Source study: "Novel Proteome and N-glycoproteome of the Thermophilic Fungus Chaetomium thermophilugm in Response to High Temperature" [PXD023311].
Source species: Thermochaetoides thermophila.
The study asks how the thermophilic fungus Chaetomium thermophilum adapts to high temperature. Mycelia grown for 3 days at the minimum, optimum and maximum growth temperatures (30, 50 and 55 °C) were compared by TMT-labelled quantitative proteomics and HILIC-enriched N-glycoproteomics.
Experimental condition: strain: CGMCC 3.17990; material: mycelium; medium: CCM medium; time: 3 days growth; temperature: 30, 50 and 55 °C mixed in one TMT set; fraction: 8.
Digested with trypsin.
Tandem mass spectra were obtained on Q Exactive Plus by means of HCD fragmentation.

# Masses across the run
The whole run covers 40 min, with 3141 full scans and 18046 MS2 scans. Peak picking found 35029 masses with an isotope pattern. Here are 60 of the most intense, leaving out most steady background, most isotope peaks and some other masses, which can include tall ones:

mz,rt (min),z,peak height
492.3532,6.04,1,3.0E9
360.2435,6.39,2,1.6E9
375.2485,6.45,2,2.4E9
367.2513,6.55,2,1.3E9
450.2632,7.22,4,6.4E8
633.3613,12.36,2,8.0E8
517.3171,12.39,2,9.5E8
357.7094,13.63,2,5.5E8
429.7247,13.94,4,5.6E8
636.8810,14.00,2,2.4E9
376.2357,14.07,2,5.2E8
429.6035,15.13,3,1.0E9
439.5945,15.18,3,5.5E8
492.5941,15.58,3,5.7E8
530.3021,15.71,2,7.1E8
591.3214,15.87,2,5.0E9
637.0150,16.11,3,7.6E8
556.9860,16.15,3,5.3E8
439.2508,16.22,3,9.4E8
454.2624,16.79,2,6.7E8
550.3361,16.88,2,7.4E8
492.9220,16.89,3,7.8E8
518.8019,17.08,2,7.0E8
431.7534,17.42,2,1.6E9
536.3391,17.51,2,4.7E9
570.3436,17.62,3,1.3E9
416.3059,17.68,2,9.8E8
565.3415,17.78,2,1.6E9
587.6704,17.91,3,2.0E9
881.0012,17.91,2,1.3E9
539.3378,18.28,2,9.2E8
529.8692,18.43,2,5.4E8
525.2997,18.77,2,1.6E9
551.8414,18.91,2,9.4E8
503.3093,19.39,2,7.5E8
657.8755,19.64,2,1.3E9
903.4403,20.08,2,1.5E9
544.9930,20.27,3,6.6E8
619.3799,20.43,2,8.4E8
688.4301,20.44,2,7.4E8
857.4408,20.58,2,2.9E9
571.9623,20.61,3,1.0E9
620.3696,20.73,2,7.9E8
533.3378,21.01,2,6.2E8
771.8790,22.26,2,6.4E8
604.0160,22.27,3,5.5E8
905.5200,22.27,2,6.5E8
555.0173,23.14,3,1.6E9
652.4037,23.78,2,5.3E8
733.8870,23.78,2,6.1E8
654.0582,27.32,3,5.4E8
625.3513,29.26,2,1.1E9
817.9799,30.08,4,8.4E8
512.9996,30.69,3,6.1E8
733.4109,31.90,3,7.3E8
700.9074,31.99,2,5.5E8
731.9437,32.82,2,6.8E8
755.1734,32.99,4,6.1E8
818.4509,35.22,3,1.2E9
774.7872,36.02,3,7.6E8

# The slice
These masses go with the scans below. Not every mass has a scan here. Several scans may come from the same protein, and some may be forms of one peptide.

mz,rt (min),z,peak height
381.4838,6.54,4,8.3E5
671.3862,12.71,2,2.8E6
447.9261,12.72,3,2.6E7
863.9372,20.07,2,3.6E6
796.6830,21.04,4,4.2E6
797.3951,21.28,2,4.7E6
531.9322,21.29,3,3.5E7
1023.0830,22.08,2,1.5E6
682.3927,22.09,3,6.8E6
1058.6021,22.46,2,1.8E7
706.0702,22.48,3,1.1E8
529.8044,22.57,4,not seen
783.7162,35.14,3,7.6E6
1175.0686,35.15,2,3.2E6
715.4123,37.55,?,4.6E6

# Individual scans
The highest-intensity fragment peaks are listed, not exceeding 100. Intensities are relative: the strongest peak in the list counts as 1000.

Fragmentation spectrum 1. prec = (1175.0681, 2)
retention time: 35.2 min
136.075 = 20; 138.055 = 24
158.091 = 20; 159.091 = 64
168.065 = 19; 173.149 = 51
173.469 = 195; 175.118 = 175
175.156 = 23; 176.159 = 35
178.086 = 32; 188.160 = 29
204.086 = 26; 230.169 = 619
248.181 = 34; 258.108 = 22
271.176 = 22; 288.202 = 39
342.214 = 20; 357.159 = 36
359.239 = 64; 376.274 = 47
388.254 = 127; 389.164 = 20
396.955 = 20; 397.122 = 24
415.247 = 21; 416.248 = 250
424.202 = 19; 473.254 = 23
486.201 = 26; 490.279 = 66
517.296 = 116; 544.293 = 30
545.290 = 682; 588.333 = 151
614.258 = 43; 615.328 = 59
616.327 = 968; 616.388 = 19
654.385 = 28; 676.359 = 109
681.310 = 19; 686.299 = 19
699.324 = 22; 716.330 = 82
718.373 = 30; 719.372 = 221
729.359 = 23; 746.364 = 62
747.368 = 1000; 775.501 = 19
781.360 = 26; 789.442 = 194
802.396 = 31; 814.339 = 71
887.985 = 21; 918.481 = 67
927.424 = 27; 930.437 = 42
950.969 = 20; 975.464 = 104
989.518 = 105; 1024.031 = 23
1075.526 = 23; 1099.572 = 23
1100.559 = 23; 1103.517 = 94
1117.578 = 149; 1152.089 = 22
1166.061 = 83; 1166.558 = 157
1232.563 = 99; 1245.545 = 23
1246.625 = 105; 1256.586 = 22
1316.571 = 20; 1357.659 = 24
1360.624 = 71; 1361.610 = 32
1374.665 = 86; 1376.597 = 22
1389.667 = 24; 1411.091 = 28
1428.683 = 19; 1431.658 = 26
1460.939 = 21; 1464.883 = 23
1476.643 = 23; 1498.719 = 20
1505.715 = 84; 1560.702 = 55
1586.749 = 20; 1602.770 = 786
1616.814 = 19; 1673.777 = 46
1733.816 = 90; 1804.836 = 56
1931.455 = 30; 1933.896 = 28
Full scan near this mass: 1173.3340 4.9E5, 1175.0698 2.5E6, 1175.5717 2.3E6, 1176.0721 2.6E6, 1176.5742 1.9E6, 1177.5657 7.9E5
Labelled peaks: 175.118 (y1 +R) | 288.202 (y2 +L) | 359.239 (y3 +A) | 490.279 (y4 +M) | 676.359 (y5 +W) | 789.442 (y6 +L) | 918.481 (y7 +E) | 989.518 (y8 +A) | 1117.578 (y9 +Q) | 1246.625 (y10 +E) | 1374.665 (y11 +Q) | 1505.715 (y12 +M) | 1602.770 (y13 +P) | 1733.816 (y14 +M) | 1804.836 (y15 +A) | 1933.896 (y16 +E) | 416.248 (b1 +[+229.1629]-W) | 545.290 (b2 +E) | 616.327 (b3 +A) | 747.368 (b4 +M) | 975.464 (b6 +PM) | 1103.517 (b7 +Q) | 1232.563 (b8 +E) | 1360.624 (b9 +Q) | 1431.658 (b10 +A) | 1560.702 (b11 +E) | 1673.777 (b12 +L) | 158.091 (y1-NH3) | 271.176 (y2-NH3) | 342.214 (y3-NH3) | 473.254 (y4-NH3) | 1099.572 (y9-H2O) | 1100.559 (y9-NH3) | 1357.659 (y11-NH3) | 729.359 (b4-H2O) | 388.254 (a1) | 517.296 (a2) | 588.333 (a3) | 719.372 (a4) | 1075.526 (a7) | 1166.061 (p-H2O^2+) | 1166.558 (p-NH3^2+) | 258.108 (internal QE) | 357.159 (internal PMQ) | 389.164 (internal WMA) | 486.201 (internal PMQE) | 614.258 (internal PMQEQ) | 159.091 (imm(W)) | 230.169 (intact tag)
Interpretation: [+229.1629]-WEAMPMQEQAELWMALR, probability 99%
From: Cytochrome c oxidase polypeptide V (CTHT_0001220, G0RZ05, Chaetomium thermophilum)

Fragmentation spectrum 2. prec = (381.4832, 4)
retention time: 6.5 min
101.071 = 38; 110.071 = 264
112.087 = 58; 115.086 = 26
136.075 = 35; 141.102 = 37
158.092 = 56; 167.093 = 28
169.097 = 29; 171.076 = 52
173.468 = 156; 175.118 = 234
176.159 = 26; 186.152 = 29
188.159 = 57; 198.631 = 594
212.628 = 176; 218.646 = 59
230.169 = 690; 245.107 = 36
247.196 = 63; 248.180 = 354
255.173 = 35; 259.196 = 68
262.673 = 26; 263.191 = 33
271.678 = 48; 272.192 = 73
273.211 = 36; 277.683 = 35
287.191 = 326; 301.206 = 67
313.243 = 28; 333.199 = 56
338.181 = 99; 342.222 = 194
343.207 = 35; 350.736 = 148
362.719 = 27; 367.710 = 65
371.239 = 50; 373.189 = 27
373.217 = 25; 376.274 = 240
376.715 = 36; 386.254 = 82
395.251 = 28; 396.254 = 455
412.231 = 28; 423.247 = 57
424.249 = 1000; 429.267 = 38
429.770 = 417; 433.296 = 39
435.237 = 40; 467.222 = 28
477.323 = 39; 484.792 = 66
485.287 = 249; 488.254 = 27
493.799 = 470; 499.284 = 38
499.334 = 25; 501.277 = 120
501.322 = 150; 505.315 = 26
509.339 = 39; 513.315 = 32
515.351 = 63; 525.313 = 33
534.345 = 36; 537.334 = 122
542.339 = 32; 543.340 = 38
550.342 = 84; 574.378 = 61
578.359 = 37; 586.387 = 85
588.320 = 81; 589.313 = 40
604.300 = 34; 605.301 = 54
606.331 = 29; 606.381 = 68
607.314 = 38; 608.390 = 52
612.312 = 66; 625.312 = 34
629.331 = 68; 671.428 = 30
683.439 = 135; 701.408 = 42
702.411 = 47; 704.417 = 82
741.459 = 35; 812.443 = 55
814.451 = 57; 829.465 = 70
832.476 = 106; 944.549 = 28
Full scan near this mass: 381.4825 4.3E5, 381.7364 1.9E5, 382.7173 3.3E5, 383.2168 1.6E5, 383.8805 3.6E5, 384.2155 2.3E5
Labelled peaks: 376.274 (y1 +K[+229.1629]) | 350.736 (y4^2+ +PAR) | 386.254 (y5^2+ +A) | 429.770 (y6^2+ +S) | 493.799 (y7^2+ +Q) | 550.342 (y8^2+ +I) | 287.191 (b1 +[+229.1629]-G) | 424.249 (b2 +H) | 212.628 (b2^2+) | 537.334 (b3 +I) | 333.199 (b4^2+ +Q) | 376.715 (b5^2+ +S) | 412.231 (b6^2+ +A) | 515.351 (y2-NH3) | 586.387 (y3-NH3) | 683.439 (y4-NH3) | 342.222 (y4-NH3^2+) | 484.792 (y7-H2O^2+) | 485.287 (y7-NH3^2+) | 367.710 (b5-H2O^2+) | 259.196 (a1) | 396.254 (a2) | 509.339 (a3) | 141.102 (internal AP-CO) | 169.097 (internal AP) | 101.071 (imm(Q)) | 110.071 (imm(H)) | 112.087 (imm(R-NH3)) | 230.169 (intact tag)
Interpretation: [+229.1629]-GHIQSAPARK[+229.1629], probability 99%
From: Cytochrome c oxidase polypeptide V (CTHT_0001220, G0RZ05, Chaetomium thermophilum)

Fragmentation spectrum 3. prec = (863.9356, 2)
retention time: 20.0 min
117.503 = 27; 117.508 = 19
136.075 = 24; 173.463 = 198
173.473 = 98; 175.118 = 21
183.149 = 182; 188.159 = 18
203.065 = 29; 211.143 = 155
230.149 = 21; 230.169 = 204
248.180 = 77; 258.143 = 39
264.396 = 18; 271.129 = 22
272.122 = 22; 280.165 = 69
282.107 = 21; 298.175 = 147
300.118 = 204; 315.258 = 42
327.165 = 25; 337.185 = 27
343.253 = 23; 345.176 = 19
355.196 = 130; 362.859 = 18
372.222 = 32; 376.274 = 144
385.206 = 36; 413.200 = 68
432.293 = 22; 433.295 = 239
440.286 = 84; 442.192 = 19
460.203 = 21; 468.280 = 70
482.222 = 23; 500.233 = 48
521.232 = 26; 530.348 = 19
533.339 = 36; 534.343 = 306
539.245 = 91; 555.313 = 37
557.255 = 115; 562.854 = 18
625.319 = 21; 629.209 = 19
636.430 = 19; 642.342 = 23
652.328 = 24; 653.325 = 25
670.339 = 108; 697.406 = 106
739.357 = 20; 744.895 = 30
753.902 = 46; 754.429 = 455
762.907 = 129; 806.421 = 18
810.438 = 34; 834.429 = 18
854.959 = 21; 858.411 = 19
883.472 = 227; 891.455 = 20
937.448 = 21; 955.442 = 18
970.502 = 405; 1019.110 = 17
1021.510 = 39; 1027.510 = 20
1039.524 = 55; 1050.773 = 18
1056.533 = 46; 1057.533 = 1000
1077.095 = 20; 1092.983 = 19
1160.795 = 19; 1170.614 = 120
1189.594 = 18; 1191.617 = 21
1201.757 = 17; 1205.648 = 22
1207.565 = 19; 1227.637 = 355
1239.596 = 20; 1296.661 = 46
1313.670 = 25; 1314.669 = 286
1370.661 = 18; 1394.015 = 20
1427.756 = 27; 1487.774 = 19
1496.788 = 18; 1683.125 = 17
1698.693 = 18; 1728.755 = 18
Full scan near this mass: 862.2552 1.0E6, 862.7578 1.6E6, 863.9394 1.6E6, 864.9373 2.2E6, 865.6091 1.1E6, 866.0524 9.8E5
Labelled peaks: 376.274 (y1 +K[+229.1629]) | 433.295 (y2 +G) | 534.343 (y3 +T) | 697.406 (y4 +Y) | 754.429 (y5 +G) | 883.472 (y6 +E) | 970.502 (y7 +S) | 1057.533 (y8 +S) | 1170.614 (y9 +I) | 1227.637 (y10 +G) | 1314.669 (y11 +S) | 1427.756 (y12 +L) | 762.907 (y13^2+ +P) | 203.065 (b2 +SD) | 300.118 (b3 +P) | 413.200 (b4 +L) | 500.233 (b5 +S) | 557.255 (b6 +G) | 670.339 (b7 +I) | 1039.524 (y8-H2O) | 1296.661 (y11-H2O) | 753.902 (y13-H2O^2+) | 282.107 (b3-H2O) | 482.222 (b5-H2O) | 539.245 (b6-H2O) | 652.328 (b7-H2O) | 739.357 (b8-H2O) | 955.442 (b10-H2O) | 272.122 (a3) | 385.206 (a4) | 642.342 (a7) | 183.149 (internal PL-CO) | 211.143 (internal PL) | 258.143 (internal LSG) | 280.165 (internal PLS-H2O) | 298.175 (internal PLS) | 345.176 (internal SGIS) | 355.196 (internal PLSG) | 468.280 (internal PLSGI) | 555.313 (internal PLSGIS) | 136.075 (imm(Y)) | 230.169 (intact tag)
Interpretation: SDPLSGISSEGYTGK[+229.1629], probability 99%
From: Cytochrome c oxidase polypeptide V (CTHT_0001220, G0RZ05, Chaetomium thermophilum)

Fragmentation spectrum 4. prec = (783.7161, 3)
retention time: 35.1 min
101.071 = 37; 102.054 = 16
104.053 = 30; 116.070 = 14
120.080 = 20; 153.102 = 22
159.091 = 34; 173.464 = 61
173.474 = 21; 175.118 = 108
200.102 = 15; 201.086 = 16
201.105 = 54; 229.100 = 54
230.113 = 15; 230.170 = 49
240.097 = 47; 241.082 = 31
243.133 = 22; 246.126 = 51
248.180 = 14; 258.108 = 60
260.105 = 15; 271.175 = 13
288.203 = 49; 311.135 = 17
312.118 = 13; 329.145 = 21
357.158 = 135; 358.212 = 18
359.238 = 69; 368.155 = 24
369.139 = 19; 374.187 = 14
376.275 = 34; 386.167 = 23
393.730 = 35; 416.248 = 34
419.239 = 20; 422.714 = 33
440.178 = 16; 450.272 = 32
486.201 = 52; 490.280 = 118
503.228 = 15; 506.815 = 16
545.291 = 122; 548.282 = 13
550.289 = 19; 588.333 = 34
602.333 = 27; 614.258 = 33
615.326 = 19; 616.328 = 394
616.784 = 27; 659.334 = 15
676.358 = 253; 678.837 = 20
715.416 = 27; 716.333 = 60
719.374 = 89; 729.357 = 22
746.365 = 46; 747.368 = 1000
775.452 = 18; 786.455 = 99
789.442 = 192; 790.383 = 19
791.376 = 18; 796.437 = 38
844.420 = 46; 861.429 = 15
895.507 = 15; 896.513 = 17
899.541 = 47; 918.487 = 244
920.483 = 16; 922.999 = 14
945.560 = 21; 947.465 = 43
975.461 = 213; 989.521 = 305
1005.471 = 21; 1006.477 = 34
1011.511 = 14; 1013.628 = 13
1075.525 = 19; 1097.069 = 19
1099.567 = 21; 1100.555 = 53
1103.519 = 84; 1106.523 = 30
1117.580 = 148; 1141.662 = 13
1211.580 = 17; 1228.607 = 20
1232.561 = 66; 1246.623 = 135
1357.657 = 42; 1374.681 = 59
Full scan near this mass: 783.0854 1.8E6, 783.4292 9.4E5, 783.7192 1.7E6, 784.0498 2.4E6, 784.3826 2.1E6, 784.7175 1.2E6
The same neutral mass as scan 1, in a different charge state and at about the same time. Recurring here: that scan's y4, y5, y6, y7, y8, y9, y10 and y11.
Labelled peaks: 175.118 (y1 +R) | 288.203 (y2 +L) | 359.238 (y3 +A) | 490.280 (y4 +M) | 676.358 (y5 +W) | 789.442 (y6 +L) | 918.487 (y7 +E) | 989.521 (y8 +A) | 1117.580 (y9 +Q) | 1246.623 (y10 +E) | 1374.681 (y11 +Q) | 416.248 (b1 +[+229.1629]-W) | 545.291 (b2 +E) | 616.328 (b3 +A) | 747.368 (b4 +M) | 844.420 (b5 +P) | 975.461 (b6 +M) | 1103.519 (b7 +Q) | 1232.561 (b8 +E) | 271.175 (y2-NH3) | 659.334 (y5-NH3) | 1099.567 (y9-H2O) | 1100.555 (y9-NH3) | 550.289 (y9-H2O^2+) | 1228.607 (y10-H2O) | 1357.657 (y11-NH3) | 678.837 (y11-H2O^2+) | 729.357 (b4-H2O) | 588.333 (a3) | 719.374 (a4) | 947.465 (a6) | 1075.525 (a7) | 200.102 (internal QA) | 201.086 (internal EA) | 201.105 (internal MP-CO) | 229.100 (internal MP) | 230.113 (internal QE-CO) | 240.097 (internal QE-H2O) | 243.133 (internal EL) | 258.108 (internal QE) | 260.105 (internal MQ) | 311.135 (internal EQA-H2O) | 329.145 (internal EQA) | 357.158 (internal PMQ) | 368.155 (internal QEQ-H2O) | 386.167 (internal QEQ) | 486.201 (internal PMQE) | 614.258 (internal PMQEQ) | 101.071 (imm(Q)) | 102.054 (imm(E)) | 104.053 (imm(M)) | 159.091 (imm(W)) | 230.170 (intact tag)
Interpretation: [+229.1629]-WEAMPMQEQAELWMALR, probability 99%
From: Cytochrome c oxidase polypeptide V (CTHT_0001220, G0RZ05, Chaetomium thermophilum)

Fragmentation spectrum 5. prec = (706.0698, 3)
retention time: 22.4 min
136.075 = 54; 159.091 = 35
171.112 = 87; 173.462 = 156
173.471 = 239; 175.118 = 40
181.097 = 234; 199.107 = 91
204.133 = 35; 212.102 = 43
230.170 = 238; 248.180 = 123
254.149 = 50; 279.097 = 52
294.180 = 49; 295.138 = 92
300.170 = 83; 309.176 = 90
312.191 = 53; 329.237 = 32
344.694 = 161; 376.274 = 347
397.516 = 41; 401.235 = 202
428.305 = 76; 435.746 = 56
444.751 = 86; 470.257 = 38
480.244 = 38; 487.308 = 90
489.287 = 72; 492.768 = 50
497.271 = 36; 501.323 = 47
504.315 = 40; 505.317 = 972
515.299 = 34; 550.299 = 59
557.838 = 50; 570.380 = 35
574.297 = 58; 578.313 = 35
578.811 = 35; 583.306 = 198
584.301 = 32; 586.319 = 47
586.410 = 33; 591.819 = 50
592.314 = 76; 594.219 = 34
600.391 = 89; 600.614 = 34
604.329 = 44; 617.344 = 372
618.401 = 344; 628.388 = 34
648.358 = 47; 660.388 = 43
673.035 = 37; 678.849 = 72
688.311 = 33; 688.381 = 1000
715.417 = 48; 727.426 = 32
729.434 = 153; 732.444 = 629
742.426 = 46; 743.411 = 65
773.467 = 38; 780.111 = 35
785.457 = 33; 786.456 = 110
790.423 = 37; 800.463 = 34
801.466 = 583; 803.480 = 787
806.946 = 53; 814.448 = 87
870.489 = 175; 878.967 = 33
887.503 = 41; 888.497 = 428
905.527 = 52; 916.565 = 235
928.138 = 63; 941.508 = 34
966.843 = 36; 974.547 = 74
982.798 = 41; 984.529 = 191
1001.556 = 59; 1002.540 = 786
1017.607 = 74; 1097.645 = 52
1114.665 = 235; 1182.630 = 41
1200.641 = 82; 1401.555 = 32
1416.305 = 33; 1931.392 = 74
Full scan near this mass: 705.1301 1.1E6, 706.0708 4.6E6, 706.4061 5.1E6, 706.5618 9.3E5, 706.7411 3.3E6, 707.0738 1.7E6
Labelled peaks: 376.274 (y1 +K[+229.1629]) | 505.317 (y2 +E) | 618.401 (y3 +I) | 732.444 (y4 +N) | 803.480 (y5 +A) | 916.565 (y6 +L) | 1017.607 (y7 +T) | 1114.665 (y8 +P) | 557.838 (y8^2+) | 489.287 (b3 +[+229.1629]-AST) | 617.344 (b4 +Q) | 688.381 (b5 +A) | 801.466 (b6 +L) | 888.497 (b7 +S) | 1002.540 (b8 +N) | 1200.641 (b10 +PT) | 487.308 (y2-H2O) | 600.391 (y3-H2O) | 715.417 (y4-NH3) | 786.456 (y5-NH3) | 1097.645 (y8-NH3) | 870.489 (b7-H2O) | 984.529 (b8-H2O) | 1182.630 (b10-H2O) | 660.388 (a5) | 773.467 (a6) | 974.547 (a8) | 171.112 (internal PT-CO) | 181.097 (internal PT-H2O) | 199.107 (internal PT) | 212.102 (internal NP) | 294.180 (internal PTL-H2O) | 312.191 (internal PTL) | 497.271 (internal PTLAN) | 230.170 (intact tag)
Interpretation: [+229.1629]-ASTQALSNPTLANIEK[+229.1629], probability 99%
From: Cytochrome c oxidase polypeptide V (CTHT_0001220, G0RZ05, Chaetomium thermophilum)

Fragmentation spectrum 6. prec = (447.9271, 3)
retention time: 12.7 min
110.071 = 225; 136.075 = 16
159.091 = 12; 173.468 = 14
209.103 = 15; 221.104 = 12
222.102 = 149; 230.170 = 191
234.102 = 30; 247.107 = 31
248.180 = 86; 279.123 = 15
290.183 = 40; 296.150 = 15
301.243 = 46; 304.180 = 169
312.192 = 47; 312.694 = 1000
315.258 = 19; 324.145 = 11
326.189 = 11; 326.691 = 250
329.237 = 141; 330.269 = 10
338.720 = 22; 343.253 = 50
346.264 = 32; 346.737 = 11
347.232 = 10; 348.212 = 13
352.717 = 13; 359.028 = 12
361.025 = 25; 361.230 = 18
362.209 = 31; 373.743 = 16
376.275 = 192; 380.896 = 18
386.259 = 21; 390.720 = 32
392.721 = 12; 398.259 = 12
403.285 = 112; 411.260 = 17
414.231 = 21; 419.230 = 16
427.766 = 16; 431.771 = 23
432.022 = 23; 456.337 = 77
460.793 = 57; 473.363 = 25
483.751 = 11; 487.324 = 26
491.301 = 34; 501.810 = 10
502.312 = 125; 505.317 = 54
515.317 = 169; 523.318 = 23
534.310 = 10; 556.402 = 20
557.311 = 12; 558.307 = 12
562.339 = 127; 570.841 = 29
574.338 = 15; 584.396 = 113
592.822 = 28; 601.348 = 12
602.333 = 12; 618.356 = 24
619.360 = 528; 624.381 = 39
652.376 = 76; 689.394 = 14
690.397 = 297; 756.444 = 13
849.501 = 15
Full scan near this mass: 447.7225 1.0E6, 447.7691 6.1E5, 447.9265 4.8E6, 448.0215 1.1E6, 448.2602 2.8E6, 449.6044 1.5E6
Labelled peaks: 376.275 (y1 +K[+229.1629]) | 505.317 (y2 +E) | 562.339 (y3 +G) | 619.360 (y4 +G) | 690.397 (y5 +A) | 414.231 (y6^2+ +H) | 329.237 (b1 +[+229.1629]-V) | 515.317 (b2 +W) | 652.376 (b3 +H) | 326.691 (b3^2+) | 362.209 (b4^2+ +A) | 390.720 (b5^2+ +G) | 419.230 (b6^2+ +G) | 483.751 (b7^2+ +E) | 601.348 (y4-H2O) | 602.333 (y4-NH3) | 301.243 (a1) | 487.324 (a2) | 624.381 (a3) | 209.103 (internal HA) | 296.150 (internal WH-CO) | 324.145 (internal WH) | 110.071 (imm(H)) | 159.091 (imm(W)) | 230.170 (intact tag)
Interpretation: [+229.1629]-VWHAGGEK[+229.1629], probability 99%
From: Methyltransferase-like protein (CTHT_0018290, G0S2S3, Chaetomium thermophilum)

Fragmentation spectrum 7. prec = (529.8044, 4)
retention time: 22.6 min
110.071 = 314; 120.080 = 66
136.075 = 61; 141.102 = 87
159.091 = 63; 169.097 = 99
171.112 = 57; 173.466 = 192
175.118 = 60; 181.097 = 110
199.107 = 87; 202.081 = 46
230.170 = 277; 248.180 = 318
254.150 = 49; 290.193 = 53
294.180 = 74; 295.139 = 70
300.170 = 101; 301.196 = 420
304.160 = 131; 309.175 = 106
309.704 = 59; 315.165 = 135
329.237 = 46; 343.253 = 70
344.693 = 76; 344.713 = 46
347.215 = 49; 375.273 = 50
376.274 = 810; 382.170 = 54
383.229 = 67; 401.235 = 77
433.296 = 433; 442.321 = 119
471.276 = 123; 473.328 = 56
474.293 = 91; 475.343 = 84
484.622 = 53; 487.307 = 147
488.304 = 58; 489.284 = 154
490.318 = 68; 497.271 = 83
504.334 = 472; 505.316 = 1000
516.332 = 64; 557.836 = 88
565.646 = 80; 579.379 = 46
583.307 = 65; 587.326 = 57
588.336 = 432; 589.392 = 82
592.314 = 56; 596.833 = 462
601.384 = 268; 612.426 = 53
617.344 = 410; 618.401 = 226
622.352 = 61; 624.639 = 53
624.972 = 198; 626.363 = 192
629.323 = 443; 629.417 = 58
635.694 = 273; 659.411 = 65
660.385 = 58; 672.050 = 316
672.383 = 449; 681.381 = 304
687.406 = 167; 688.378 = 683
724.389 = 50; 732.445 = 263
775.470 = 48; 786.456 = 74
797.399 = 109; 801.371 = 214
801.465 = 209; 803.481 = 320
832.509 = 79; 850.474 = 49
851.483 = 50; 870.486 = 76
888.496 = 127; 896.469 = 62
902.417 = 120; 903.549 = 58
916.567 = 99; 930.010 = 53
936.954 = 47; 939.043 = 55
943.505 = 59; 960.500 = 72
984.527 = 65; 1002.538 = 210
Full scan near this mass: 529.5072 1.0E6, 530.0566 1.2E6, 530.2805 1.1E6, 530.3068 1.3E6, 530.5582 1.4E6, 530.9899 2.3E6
The same neutral mass as scan 5, at another charge and at about the same time. Recurring here: that scan's b8, y1, y2, y3, y4, y5, y6 and y8^2+.
Labelled peaks: 376.274 (y1 +K[+229.1629]) | 505.316 (y2 +E) | 618.401 (y3 +I) | 309.704 (y3^2+) | 732.445 (y4 +N) | 803.481 (y5 +A) | 916.567 (y6 +L) | 557.836 (y8^2+ +PT) | 489.284 (b3 +[+229.1629]-AST) | 617.344 (b4 +Q) | 688.378 (b5 +A) | 801.465 (b6 +L) | 888.496 (b7 +S) | 1002.538 (b8 +N) | 487.307 (y2-H2O) | 786.456 (y5-NH3) | 471.276 (b3-H2O) | 870.486 (b7-H2O) | 984.527 (b8-H2O) | 660.385 (a5) | 315.165 (internal LSN) | 383.229 (internal PTLA) | 497.271 (internal PTLAN) | 230.170 (intact tag)
Interpretation: [+229.1629]-ASTQALSNPTLANIEK[+229.1629], probability 99%
From: Cytochrome c oxidase polypeptide V (CTHT_0001220, G0RZ05, Chaetomium thermophilum)

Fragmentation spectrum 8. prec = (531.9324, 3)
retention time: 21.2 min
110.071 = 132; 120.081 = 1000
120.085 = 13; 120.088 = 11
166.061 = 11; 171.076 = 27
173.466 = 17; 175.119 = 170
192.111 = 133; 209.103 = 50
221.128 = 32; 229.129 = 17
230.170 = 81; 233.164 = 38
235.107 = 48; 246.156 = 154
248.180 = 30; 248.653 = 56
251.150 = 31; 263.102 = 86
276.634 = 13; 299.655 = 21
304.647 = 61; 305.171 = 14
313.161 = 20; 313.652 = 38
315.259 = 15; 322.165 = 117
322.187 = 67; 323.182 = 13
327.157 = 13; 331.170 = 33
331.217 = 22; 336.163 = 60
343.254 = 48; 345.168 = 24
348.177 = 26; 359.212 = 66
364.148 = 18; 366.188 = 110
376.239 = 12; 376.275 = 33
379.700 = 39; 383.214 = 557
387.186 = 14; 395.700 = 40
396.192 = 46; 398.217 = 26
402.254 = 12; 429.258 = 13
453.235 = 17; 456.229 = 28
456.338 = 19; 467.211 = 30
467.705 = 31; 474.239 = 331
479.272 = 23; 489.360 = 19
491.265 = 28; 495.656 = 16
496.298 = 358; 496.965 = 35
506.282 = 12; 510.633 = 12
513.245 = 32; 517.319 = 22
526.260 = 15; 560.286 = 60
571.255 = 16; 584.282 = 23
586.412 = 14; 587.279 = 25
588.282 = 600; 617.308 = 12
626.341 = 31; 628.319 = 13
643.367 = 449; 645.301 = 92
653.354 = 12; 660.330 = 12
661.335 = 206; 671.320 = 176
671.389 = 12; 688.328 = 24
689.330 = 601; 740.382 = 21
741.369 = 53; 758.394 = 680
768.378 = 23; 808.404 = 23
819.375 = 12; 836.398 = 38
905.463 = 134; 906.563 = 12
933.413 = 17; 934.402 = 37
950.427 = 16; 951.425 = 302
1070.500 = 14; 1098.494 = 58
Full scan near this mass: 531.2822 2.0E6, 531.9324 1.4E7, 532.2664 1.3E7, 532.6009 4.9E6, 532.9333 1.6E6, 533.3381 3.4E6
Labelled peaks: 175.119 (y1 +R) | 246.156 (y2 +A) | 383.214 (y3 +H) | 192.111 (y3^2+) | 496.298 (y4 +I) | 248.653 (y4^2+) | 643.367 (y5 +F) | 322.187 (y5^2+) | 758.394 (y6 +D) | 379.700 (y6^2+) | 905.463 (y7 +F) | 453.235 (y7^2+) | 359.212 (b1 +[+229.1629]-E) | 474.239 (b2 +D) | 588.282 (b3 +N) | 689.330 (b4 +T) | 836.398 (b5 +F) | 951.425 (b6 +D) | 1098.494 (b7 +F) | 229.129 (y2-NH3) | 366.188 (y3-NH3) | 479.272 (y4-NH3) | 626.341 (y5-NH3) | 740.382 (y6-H2O) | 741.369 (y6-NH3) | 456.229 (b2-H2O) | 571.255 (b3-NH3) | 671.320 (b4-H2O) | 819.375 (b5-NH3) | 933.413 (b6-H2O) | 934.402 (b6-NH3) | 331.217 (a1) | 560.286 (a3) | 661.335 (a4) | 808.404 (a5) | 1070.500 (a7) | 526.260 (p-NH3^3+) | 209.103 (internal HA) | 235.107 (internal FD-CO) | 251.150 (internal IH) | 263.102 (internal FD) | 364.148 (internal TFD) | 398.217 (internal FIH) | 513.245 (internal DFIH) | 110.071 (imm(H)) | 120.081 (imm(F)) | 230.170 (intact tag)
Interpretation: [+229.1629]-EDNTFDFIHAR, probability 99%
From: Methyltransferase-like protein (CTHT_0018290, G0S2S3, Chaetomium thermophilum)

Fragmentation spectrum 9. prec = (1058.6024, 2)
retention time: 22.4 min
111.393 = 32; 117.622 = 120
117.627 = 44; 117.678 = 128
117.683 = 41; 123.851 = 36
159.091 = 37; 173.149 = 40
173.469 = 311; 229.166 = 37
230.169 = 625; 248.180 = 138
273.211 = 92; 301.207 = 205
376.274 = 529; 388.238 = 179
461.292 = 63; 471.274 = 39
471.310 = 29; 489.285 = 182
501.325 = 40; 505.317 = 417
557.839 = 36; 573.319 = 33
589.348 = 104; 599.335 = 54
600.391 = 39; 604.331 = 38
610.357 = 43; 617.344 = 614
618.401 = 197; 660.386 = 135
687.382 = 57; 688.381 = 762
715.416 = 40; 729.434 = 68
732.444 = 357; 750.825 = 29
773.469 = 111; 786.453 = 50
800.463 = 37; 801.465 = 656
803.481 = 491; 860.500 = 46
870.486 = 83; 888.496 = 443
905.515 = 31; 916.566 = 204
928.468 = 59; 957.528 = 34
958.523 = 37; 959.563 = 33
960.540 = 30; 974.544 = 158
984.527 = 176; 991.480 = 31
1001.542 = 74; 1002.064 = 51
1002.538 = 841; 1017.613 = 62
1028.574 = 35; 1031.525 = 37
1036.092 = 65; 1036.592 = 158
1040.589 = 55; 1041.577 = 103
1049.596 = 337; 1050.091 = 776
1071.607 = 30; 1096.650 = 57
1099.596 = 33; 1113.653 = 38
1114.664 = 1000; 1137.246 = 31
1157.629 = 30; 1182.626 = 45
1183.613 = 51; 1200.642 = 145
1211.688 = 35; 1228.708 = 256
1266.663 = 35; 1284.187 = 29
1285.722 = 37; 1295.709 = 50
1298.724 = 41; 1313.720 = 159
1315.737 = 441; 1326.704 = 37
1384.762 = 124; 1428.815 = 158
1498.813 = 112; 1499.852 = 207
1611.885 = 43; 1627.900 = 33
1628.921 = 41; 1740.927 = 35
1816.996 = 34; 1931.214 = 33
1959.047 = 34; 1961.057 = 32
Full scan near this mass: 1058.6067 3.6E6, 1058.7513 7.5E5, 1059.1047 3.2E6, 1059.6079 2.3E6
The same neutral mass as scan 7, in a different charge state and at about the same time. Recurring here: scan 7's b8, y1, y2, y3, y4, y5, y6 and y8^2+.
Labelled peaks: 376.274 (y1 +K[+229.1629]) | 505.317 (y2 +E) | 618.401 (y3 +I) | 732.444 (y4 +N) | 803.481 (y5 +A) | 916.566 (y6 +L) | 1017.613 (y7 +T) | 1114.664 (y8 +P) | 557.839 (y8^2+) | 1228.708 (y9 +N) | 1315.737 (y10 +S) | 1428.815 (y11 +L) | 1499.852 (y12 +A) | 301.207 (b1 +[+229.1629]-A) | 388.238 (b2 +S) | 489.285 (b3 +T) | 617.344 (b4 +Q) | 688.381 (b5 +A) | 801.465 (b6 +L) | 888.496 (b7 +S) | 1002.538 (b8 +N) | 1099.596 (b9 +P) | 1200.642 (b10 +T) | 1313.720 (b11 +L) | 1384.762 (b12 +A) | 1498.813 (b13 +N) | 1611.885 (b14 +I) | 1740.927 (b15 +E) | 600.391 (y3-H2O) | 715.416 (y4-NH3) | 786.453 (y5-NH3) | 1096.650 (y8-H2O) | 1211.688 (y9-NH3) | 471.274 (b3-H2O) | 599.335 (b4-H2O) | 870.486 (b7-H2O) | 984.527 (b8-H2O) | 1182.626 (b10-H2O) | 1183.613 (b10-NH3) | 1295.709 (b11-H2O) | 273.211 (a1) | 461.292 (a3) | 589.348 (a4) | 660.386 (a5) | 773.469 (a6) | 860.500 (a7) | 974.544 (a8) | 1285.722 (a11) | 1049.596 (p-H2O^2+) | 1050.091 (p-NH3^2+) | 610.357 (internal PTLANI) | 230.169 (intact tag)
Interpretation: [+229.1629]-ASTQALSNPTLANIEK[+229.1629], probability 99%
From: Cytochrome c oxidase polypeptide V (CTHT_0001220, G0RZ05, Chaetomium thermophilum)

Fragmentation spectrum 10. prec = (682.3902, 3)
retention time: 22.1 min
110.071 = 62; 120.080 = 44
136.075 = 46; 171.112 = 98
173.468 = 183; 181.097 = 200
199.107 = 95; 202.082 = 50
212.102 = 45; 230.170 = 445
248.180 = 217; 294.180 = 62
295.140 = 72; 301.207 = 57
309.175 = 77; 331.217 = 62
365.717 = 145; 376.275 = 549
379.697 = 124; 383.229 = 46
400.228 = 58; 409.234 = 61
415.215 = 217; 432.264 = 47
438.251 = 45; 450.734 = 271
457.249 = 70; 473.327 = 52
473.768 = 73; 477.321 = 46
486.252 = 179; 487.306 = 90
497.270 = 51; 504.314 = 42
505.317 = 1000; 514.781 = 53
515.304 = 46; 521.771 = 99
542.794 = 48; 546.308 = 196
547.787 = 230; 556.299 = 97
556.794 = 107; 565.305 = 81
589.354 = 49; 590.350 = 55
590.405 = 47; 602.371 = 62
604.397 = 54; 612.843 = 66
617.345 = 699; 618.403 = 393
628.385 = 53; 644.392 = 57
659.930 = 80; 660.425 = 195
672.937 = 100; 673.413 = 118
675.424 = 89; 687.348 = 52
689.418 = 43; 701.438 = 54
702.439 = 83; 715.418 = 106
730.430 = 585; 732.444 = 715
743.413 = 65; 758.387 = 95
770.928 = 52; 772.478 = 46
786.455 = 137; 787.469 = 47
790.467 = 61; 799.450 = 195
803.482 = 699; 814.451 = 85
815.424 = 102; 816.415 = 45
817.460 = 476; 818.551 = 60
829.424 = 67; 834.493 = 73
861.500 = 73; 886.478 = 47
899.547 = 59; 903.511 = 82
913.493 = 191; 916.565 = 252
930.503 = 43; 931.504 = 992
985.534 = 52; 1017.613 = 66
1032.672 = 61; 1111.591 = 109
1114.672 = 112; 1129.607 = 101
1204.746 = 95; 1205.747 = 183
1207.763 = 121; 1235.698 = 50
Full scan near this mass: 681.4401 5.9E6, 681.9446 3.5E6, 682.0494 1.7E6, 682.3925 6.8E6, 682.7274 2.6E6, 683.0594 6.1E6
Relative to scan 5, this peptide measures about 71.04 Da lighter. Shared peaks include that scan's y1, y2, y3, y4, y5, y6, y7 and y8. Moved by the same mass: scan 5's b4 to 546.308 (b3 here), b5 to 617.345 (b4 here), b6 to 730.430 (b5 here), b7 to 817.460 (b6 here), b8 to 931.504 (b7 here).
Labelled peaks: 376.275 (y1 +K[+229.1629]) | 505.317 (y2 +E) | 618.403 (y3 +I) | 732.444 (y4 +N) | 803.482 (y5 +A) | 916.565 (y6 +L) | 1017.613 (y7 +T) | 1114.672 (y8 +P) | 546.308 (b3 +[+229.1629]-STQ) | 617.345 (b4 +A) | 730.430 (b5 +L) | 817.460 (b6 +S) | 931.504 (b7 +N) | 1129.607 (b9 +PT) | 487.306 (y2-H2O) | 715.418 (y4-NH3) | 786.455 (y5-NH3) | 899.547 (y6-NH3) | 799.450 (b6-H2O) | 913.493 (b7-H2O) | 1111.591 (b9-H2O) | 589.354 (a4) | 702.439 (a5) | 903.511 (a7) | 171.112 (internal PT-CO) | 181.097 (internal PT-H2O) | 199.107 (internal PT) | 202.082 (internal SN) | 212.102 (internal NP) | 383.229 (internal PTLA) | 497.270 (internal PTLAN) | 230.170 (intact tag)
Interpretation: [+229.1629]-STQALSNPTLANIEK[+229.1629], probability 99%
From: Cytochrome c oxidase polypeptide V (CTHT_0001220, G0RZ05, Chaetomium thermophilum)

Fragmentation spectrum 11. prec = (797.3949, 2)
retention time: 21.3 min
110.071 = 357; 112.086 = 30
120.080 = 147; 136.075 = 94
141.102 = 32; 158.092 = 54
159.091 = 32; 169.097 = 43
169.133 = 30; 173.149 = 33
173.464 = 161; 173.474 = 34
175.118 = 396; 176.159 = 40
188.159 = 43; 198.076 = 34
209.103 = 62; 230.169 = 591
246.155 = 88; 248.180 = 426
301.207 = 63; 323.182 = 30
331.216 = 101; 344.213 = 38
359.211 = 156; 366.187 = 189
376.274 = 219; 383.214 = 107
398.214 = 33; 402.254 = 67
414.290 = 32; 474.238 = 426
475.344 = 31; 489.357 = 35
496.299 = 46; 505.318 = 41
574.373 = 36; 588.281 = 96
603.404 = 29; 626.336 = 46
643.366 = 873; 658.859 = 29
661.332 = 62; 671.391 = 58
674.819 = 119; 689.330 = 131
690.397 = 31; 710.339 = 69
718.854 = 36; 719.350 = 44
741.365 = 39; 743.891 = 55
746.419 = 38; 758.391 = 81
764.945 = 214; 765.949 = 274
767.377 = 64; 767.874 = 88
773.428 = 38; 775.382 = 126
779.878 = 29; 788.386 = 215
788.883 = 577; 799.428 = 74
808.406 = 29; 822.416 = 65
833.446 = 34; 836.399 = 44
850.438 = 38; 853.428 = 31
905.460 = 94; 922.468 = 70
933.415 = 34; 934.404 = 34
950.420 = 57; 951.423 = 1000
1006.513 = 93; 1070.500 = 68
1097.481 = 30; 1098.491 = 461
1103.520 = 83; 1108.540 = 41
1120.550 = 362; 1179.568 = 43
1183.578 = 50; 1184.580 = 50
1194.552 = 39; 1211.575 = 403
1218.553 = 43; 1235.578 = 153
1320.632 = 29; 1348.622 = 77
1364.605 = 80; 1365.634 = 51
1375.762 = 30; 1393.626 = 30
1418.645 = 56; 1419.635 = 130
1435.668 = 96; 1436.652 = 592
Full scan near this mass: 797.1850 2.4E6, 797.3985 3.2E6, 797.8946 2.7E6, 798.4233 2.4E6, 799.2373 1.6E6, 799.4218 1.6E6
Same neutral mass as scan 8, in a different charge state and at about the same time. Shared peaks include scan 8's b7, y1, y2, y3, y4, y5, y6 and y7.
Labelled peaks: 175.118 (y1 +R) | 246.155 (y2 +A) | 383.214 (y3 +H) | 496.299 (y4 +I) | 643.366 (y5 +F) | 758.391 (y6 +D) | 905.460 (y7 +F) | 1006.513 (y8 +T) | 1120.550 (y9 +N) | 1235.578 (y10 +D) | 359.211 (b1 +[+229.1629]-E) | 474.238 (b2 +D) | 588.281 (b3 +N) | 689.330 (b4 +T) | 836.399 (b5 +F) | 951.423 (b6 +D) | 1098.491 (b7 +F) | 1211.575 (b8 +I) | 1348.622 (b9 +H) | 674.819 (b9^2+) | 710.339 (b10^2+ +A) | 158.092 (y1-NH3) | 366.187 (y3-NH3) | 626.336 (y5-NH3) | 741.365 (y6-NH3) | 1103.520 (y9-NH3) | 1218.553 (y10-NH3) | 933.415 (b6-H2O) | 934.404 (b6-NH3) | 1194.552 (b8-NH3) | 331.216 (a1) | 661.332 (a4) | 808.406 (a5) | 1070.500 (a7) | 1183.578 (a8) | 1320.632 (a9) | 788.386 (p-H2O^2+) | 788.883 (p-NH3^2+) | 209.103 (internal HA) | 398.214 (internal FIH) | 110.071 (imm(H)) | 112.086 (imm(R-NH3)) | 120.080 (imm(F)) | 230.169 (intact tag) | 1184.580 (a8 iso1)
Interpretation: [+229.1629]-EDNTFDFIHAR, probability 99%
From: Methyltransferase-like protein (CTHT_0018290, G0S2S3, Chaetomium thermophilum)

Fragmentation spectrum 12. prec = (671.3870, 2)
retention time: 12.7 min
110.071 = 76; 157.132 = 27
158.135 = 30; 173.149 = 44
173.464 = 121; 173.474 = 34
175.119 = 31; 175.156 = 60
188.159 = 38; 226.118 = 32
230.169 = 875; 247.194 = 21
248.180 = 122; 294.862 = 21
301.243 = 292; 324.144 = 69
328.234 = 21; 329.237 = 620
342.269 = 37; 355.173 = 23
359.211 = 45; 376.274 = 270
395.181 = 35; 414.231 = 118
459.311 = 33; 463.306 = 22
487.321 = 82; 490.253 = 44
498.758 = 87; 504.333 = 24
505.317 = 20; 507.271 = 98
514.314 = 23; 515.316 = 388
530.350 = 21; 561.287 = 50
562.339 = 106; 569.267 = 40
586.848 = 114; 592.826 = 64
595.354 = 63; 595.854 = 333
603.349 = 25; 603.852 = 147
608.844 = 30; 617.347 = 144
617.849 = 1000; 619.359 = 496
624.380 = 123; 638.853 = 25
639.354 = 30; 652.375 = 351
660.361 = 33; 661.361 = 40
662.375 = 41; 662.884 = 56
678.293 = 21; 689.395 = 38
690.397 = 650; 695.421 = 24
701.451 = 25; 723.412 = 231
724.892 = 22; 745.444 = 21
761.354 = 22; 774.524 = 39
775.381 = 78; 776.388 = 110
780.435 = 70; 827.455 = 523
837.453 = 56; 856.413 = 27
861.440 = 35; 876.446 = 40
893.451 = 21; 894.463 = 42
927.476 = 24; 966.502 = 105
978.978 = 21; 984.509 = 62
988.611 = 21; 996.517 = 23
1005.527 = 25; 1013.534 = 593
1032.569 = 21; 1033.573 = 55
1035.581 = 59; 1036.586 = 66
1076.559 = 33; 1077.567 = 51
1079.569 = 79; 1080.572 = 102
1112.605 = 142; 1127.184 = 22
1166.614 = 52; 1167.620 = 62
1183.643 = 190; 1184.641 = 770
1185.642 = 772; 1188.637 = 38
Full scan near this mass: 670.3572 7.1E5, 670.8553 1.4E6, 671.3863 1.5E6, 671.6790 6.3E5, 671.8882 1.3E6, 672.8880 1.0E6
Same neutral mass as scan 6, at another charge and at about the same time. Shared peaks include that scan's b2, b3, y1, y2, y3, y4, y5 and y6^2+.
Labelled peaks: 376.274 (y1 +K[+229.1629]) | 505.317 (y2 +E) | 562.339 (y3 +G) | 619.359 (y4 +G) | 690.397 (y5 +A) | 827.455 (y6 +H) | 414.231 (y6^2+) | 1013.534 (y7 +W) | 507.271 (y7^2+) | 329.237 (b1 +[+229.1629]-V) | 515.316 (b2 +W) | 652.375 (b3 +H) | 723.412 (b4 +A) | 780.435 (b5 +G) | 837.453 (b6 +G) | 966.502 (b7 +E) | 498.758 (y7-NH3^2+) | 301.243 (a1) | 487.321 (a2) | 624.380 (a3) | 695.421 (a4) | 662.375 (p-H2O^2+) | 324.144 (internal WH) | 395.181 (internal WHA) | 110.071 (imm(H)) | 230.169 (intact tag)
Interpretation: [+229.1629]-VWHAGGEK[+229.1629], probability 99%
From: Methyltransferase-like protein (CTHT_0018290, G0S2S3, Chaetomium thermophilum)

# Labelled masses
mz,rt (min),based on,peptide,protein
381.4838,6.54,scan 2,[+229.1629]-GHIQSAPARK[+229.1629],Cytochrome c oxidase polypeptide V (G0RZ05)
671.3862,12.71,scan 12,[+229.1629]-VWHAGGEK[+229.1629],Methyltransferase-like protein (G0S2S3)
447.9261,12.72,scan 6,[+229.1629]-VWHAGGEK[+229.1629],Methyltransferase-like protein (G0S2S3)
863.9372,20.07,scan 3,SDPLSGISSEGYTGK[+229.1629],Cytochrome c oxidase polypeptide V (G0RZ05)
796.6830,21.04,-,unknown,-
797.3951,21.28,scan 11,[+229.1629]-EDNTFDFIHAR,Methyltransferase-like protein (G0S2S3)
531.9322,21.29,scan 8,[+229.1629]-EDNTFDFIHAR,Methyltransferase-like protein (G0S2S3)
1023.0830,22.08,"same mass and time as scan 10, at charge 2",[+229.1629]-STQALSNPTLANIEK[+229.1629],Cytochrome c oxidase polypeptide V (G0RZ05)
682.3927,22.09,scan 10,[+229.1629]-STQALSNPTLANIEK[+229.1629],Cytochrome c oxidase polypeptide V (G0RZ05)
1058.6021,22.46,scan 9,[+229.1629]-ASTQALSNPTLANIEK[+229.1629],Cytochrome c oxidase polypeptide V (G0RZ05)
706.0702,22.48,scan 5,[+229.1629]-ASTQALSNPTLANIEK[+229.1629],Cytochrome c oxidase polypeptide V (G0RZ05)
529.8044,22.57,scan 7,[+229.1629]-ASTQALSNPTLANIEK[+229.1629],Cytochrome c oxidase polypeptide V (G0RZ05)
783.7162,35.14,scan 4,[+229.1629]-WEAMPMQEQAELWMALR,Cytochrome c oxidase polypeptide V (G0RZ05)
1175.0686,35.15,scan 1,[+229.1629]-WEAMPMQEQAELWMALR,Cytochrome c oxidase polypeptide V (G0RZ05)
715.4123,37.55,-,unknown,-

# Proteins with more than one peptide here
- Scans 1, 2, 3, 4, 5, 7, 9 and 10: 5 peptides of Cytochrome c oxidase polypeptide V (CTHT_0001220, G0RZ05, Chaetomium thermophilum). These scans cover residues 23-38, 40-56 and 142-166 of its 166 residues.
- Scans 6, 8, 11 and 12: 2 peptides of Methyltransferase-like protein (CTHT_0018290, G0S2S3, Chaetomium thermophilum). These scans cover residues 187-197 and 251-258 of its 368 residues.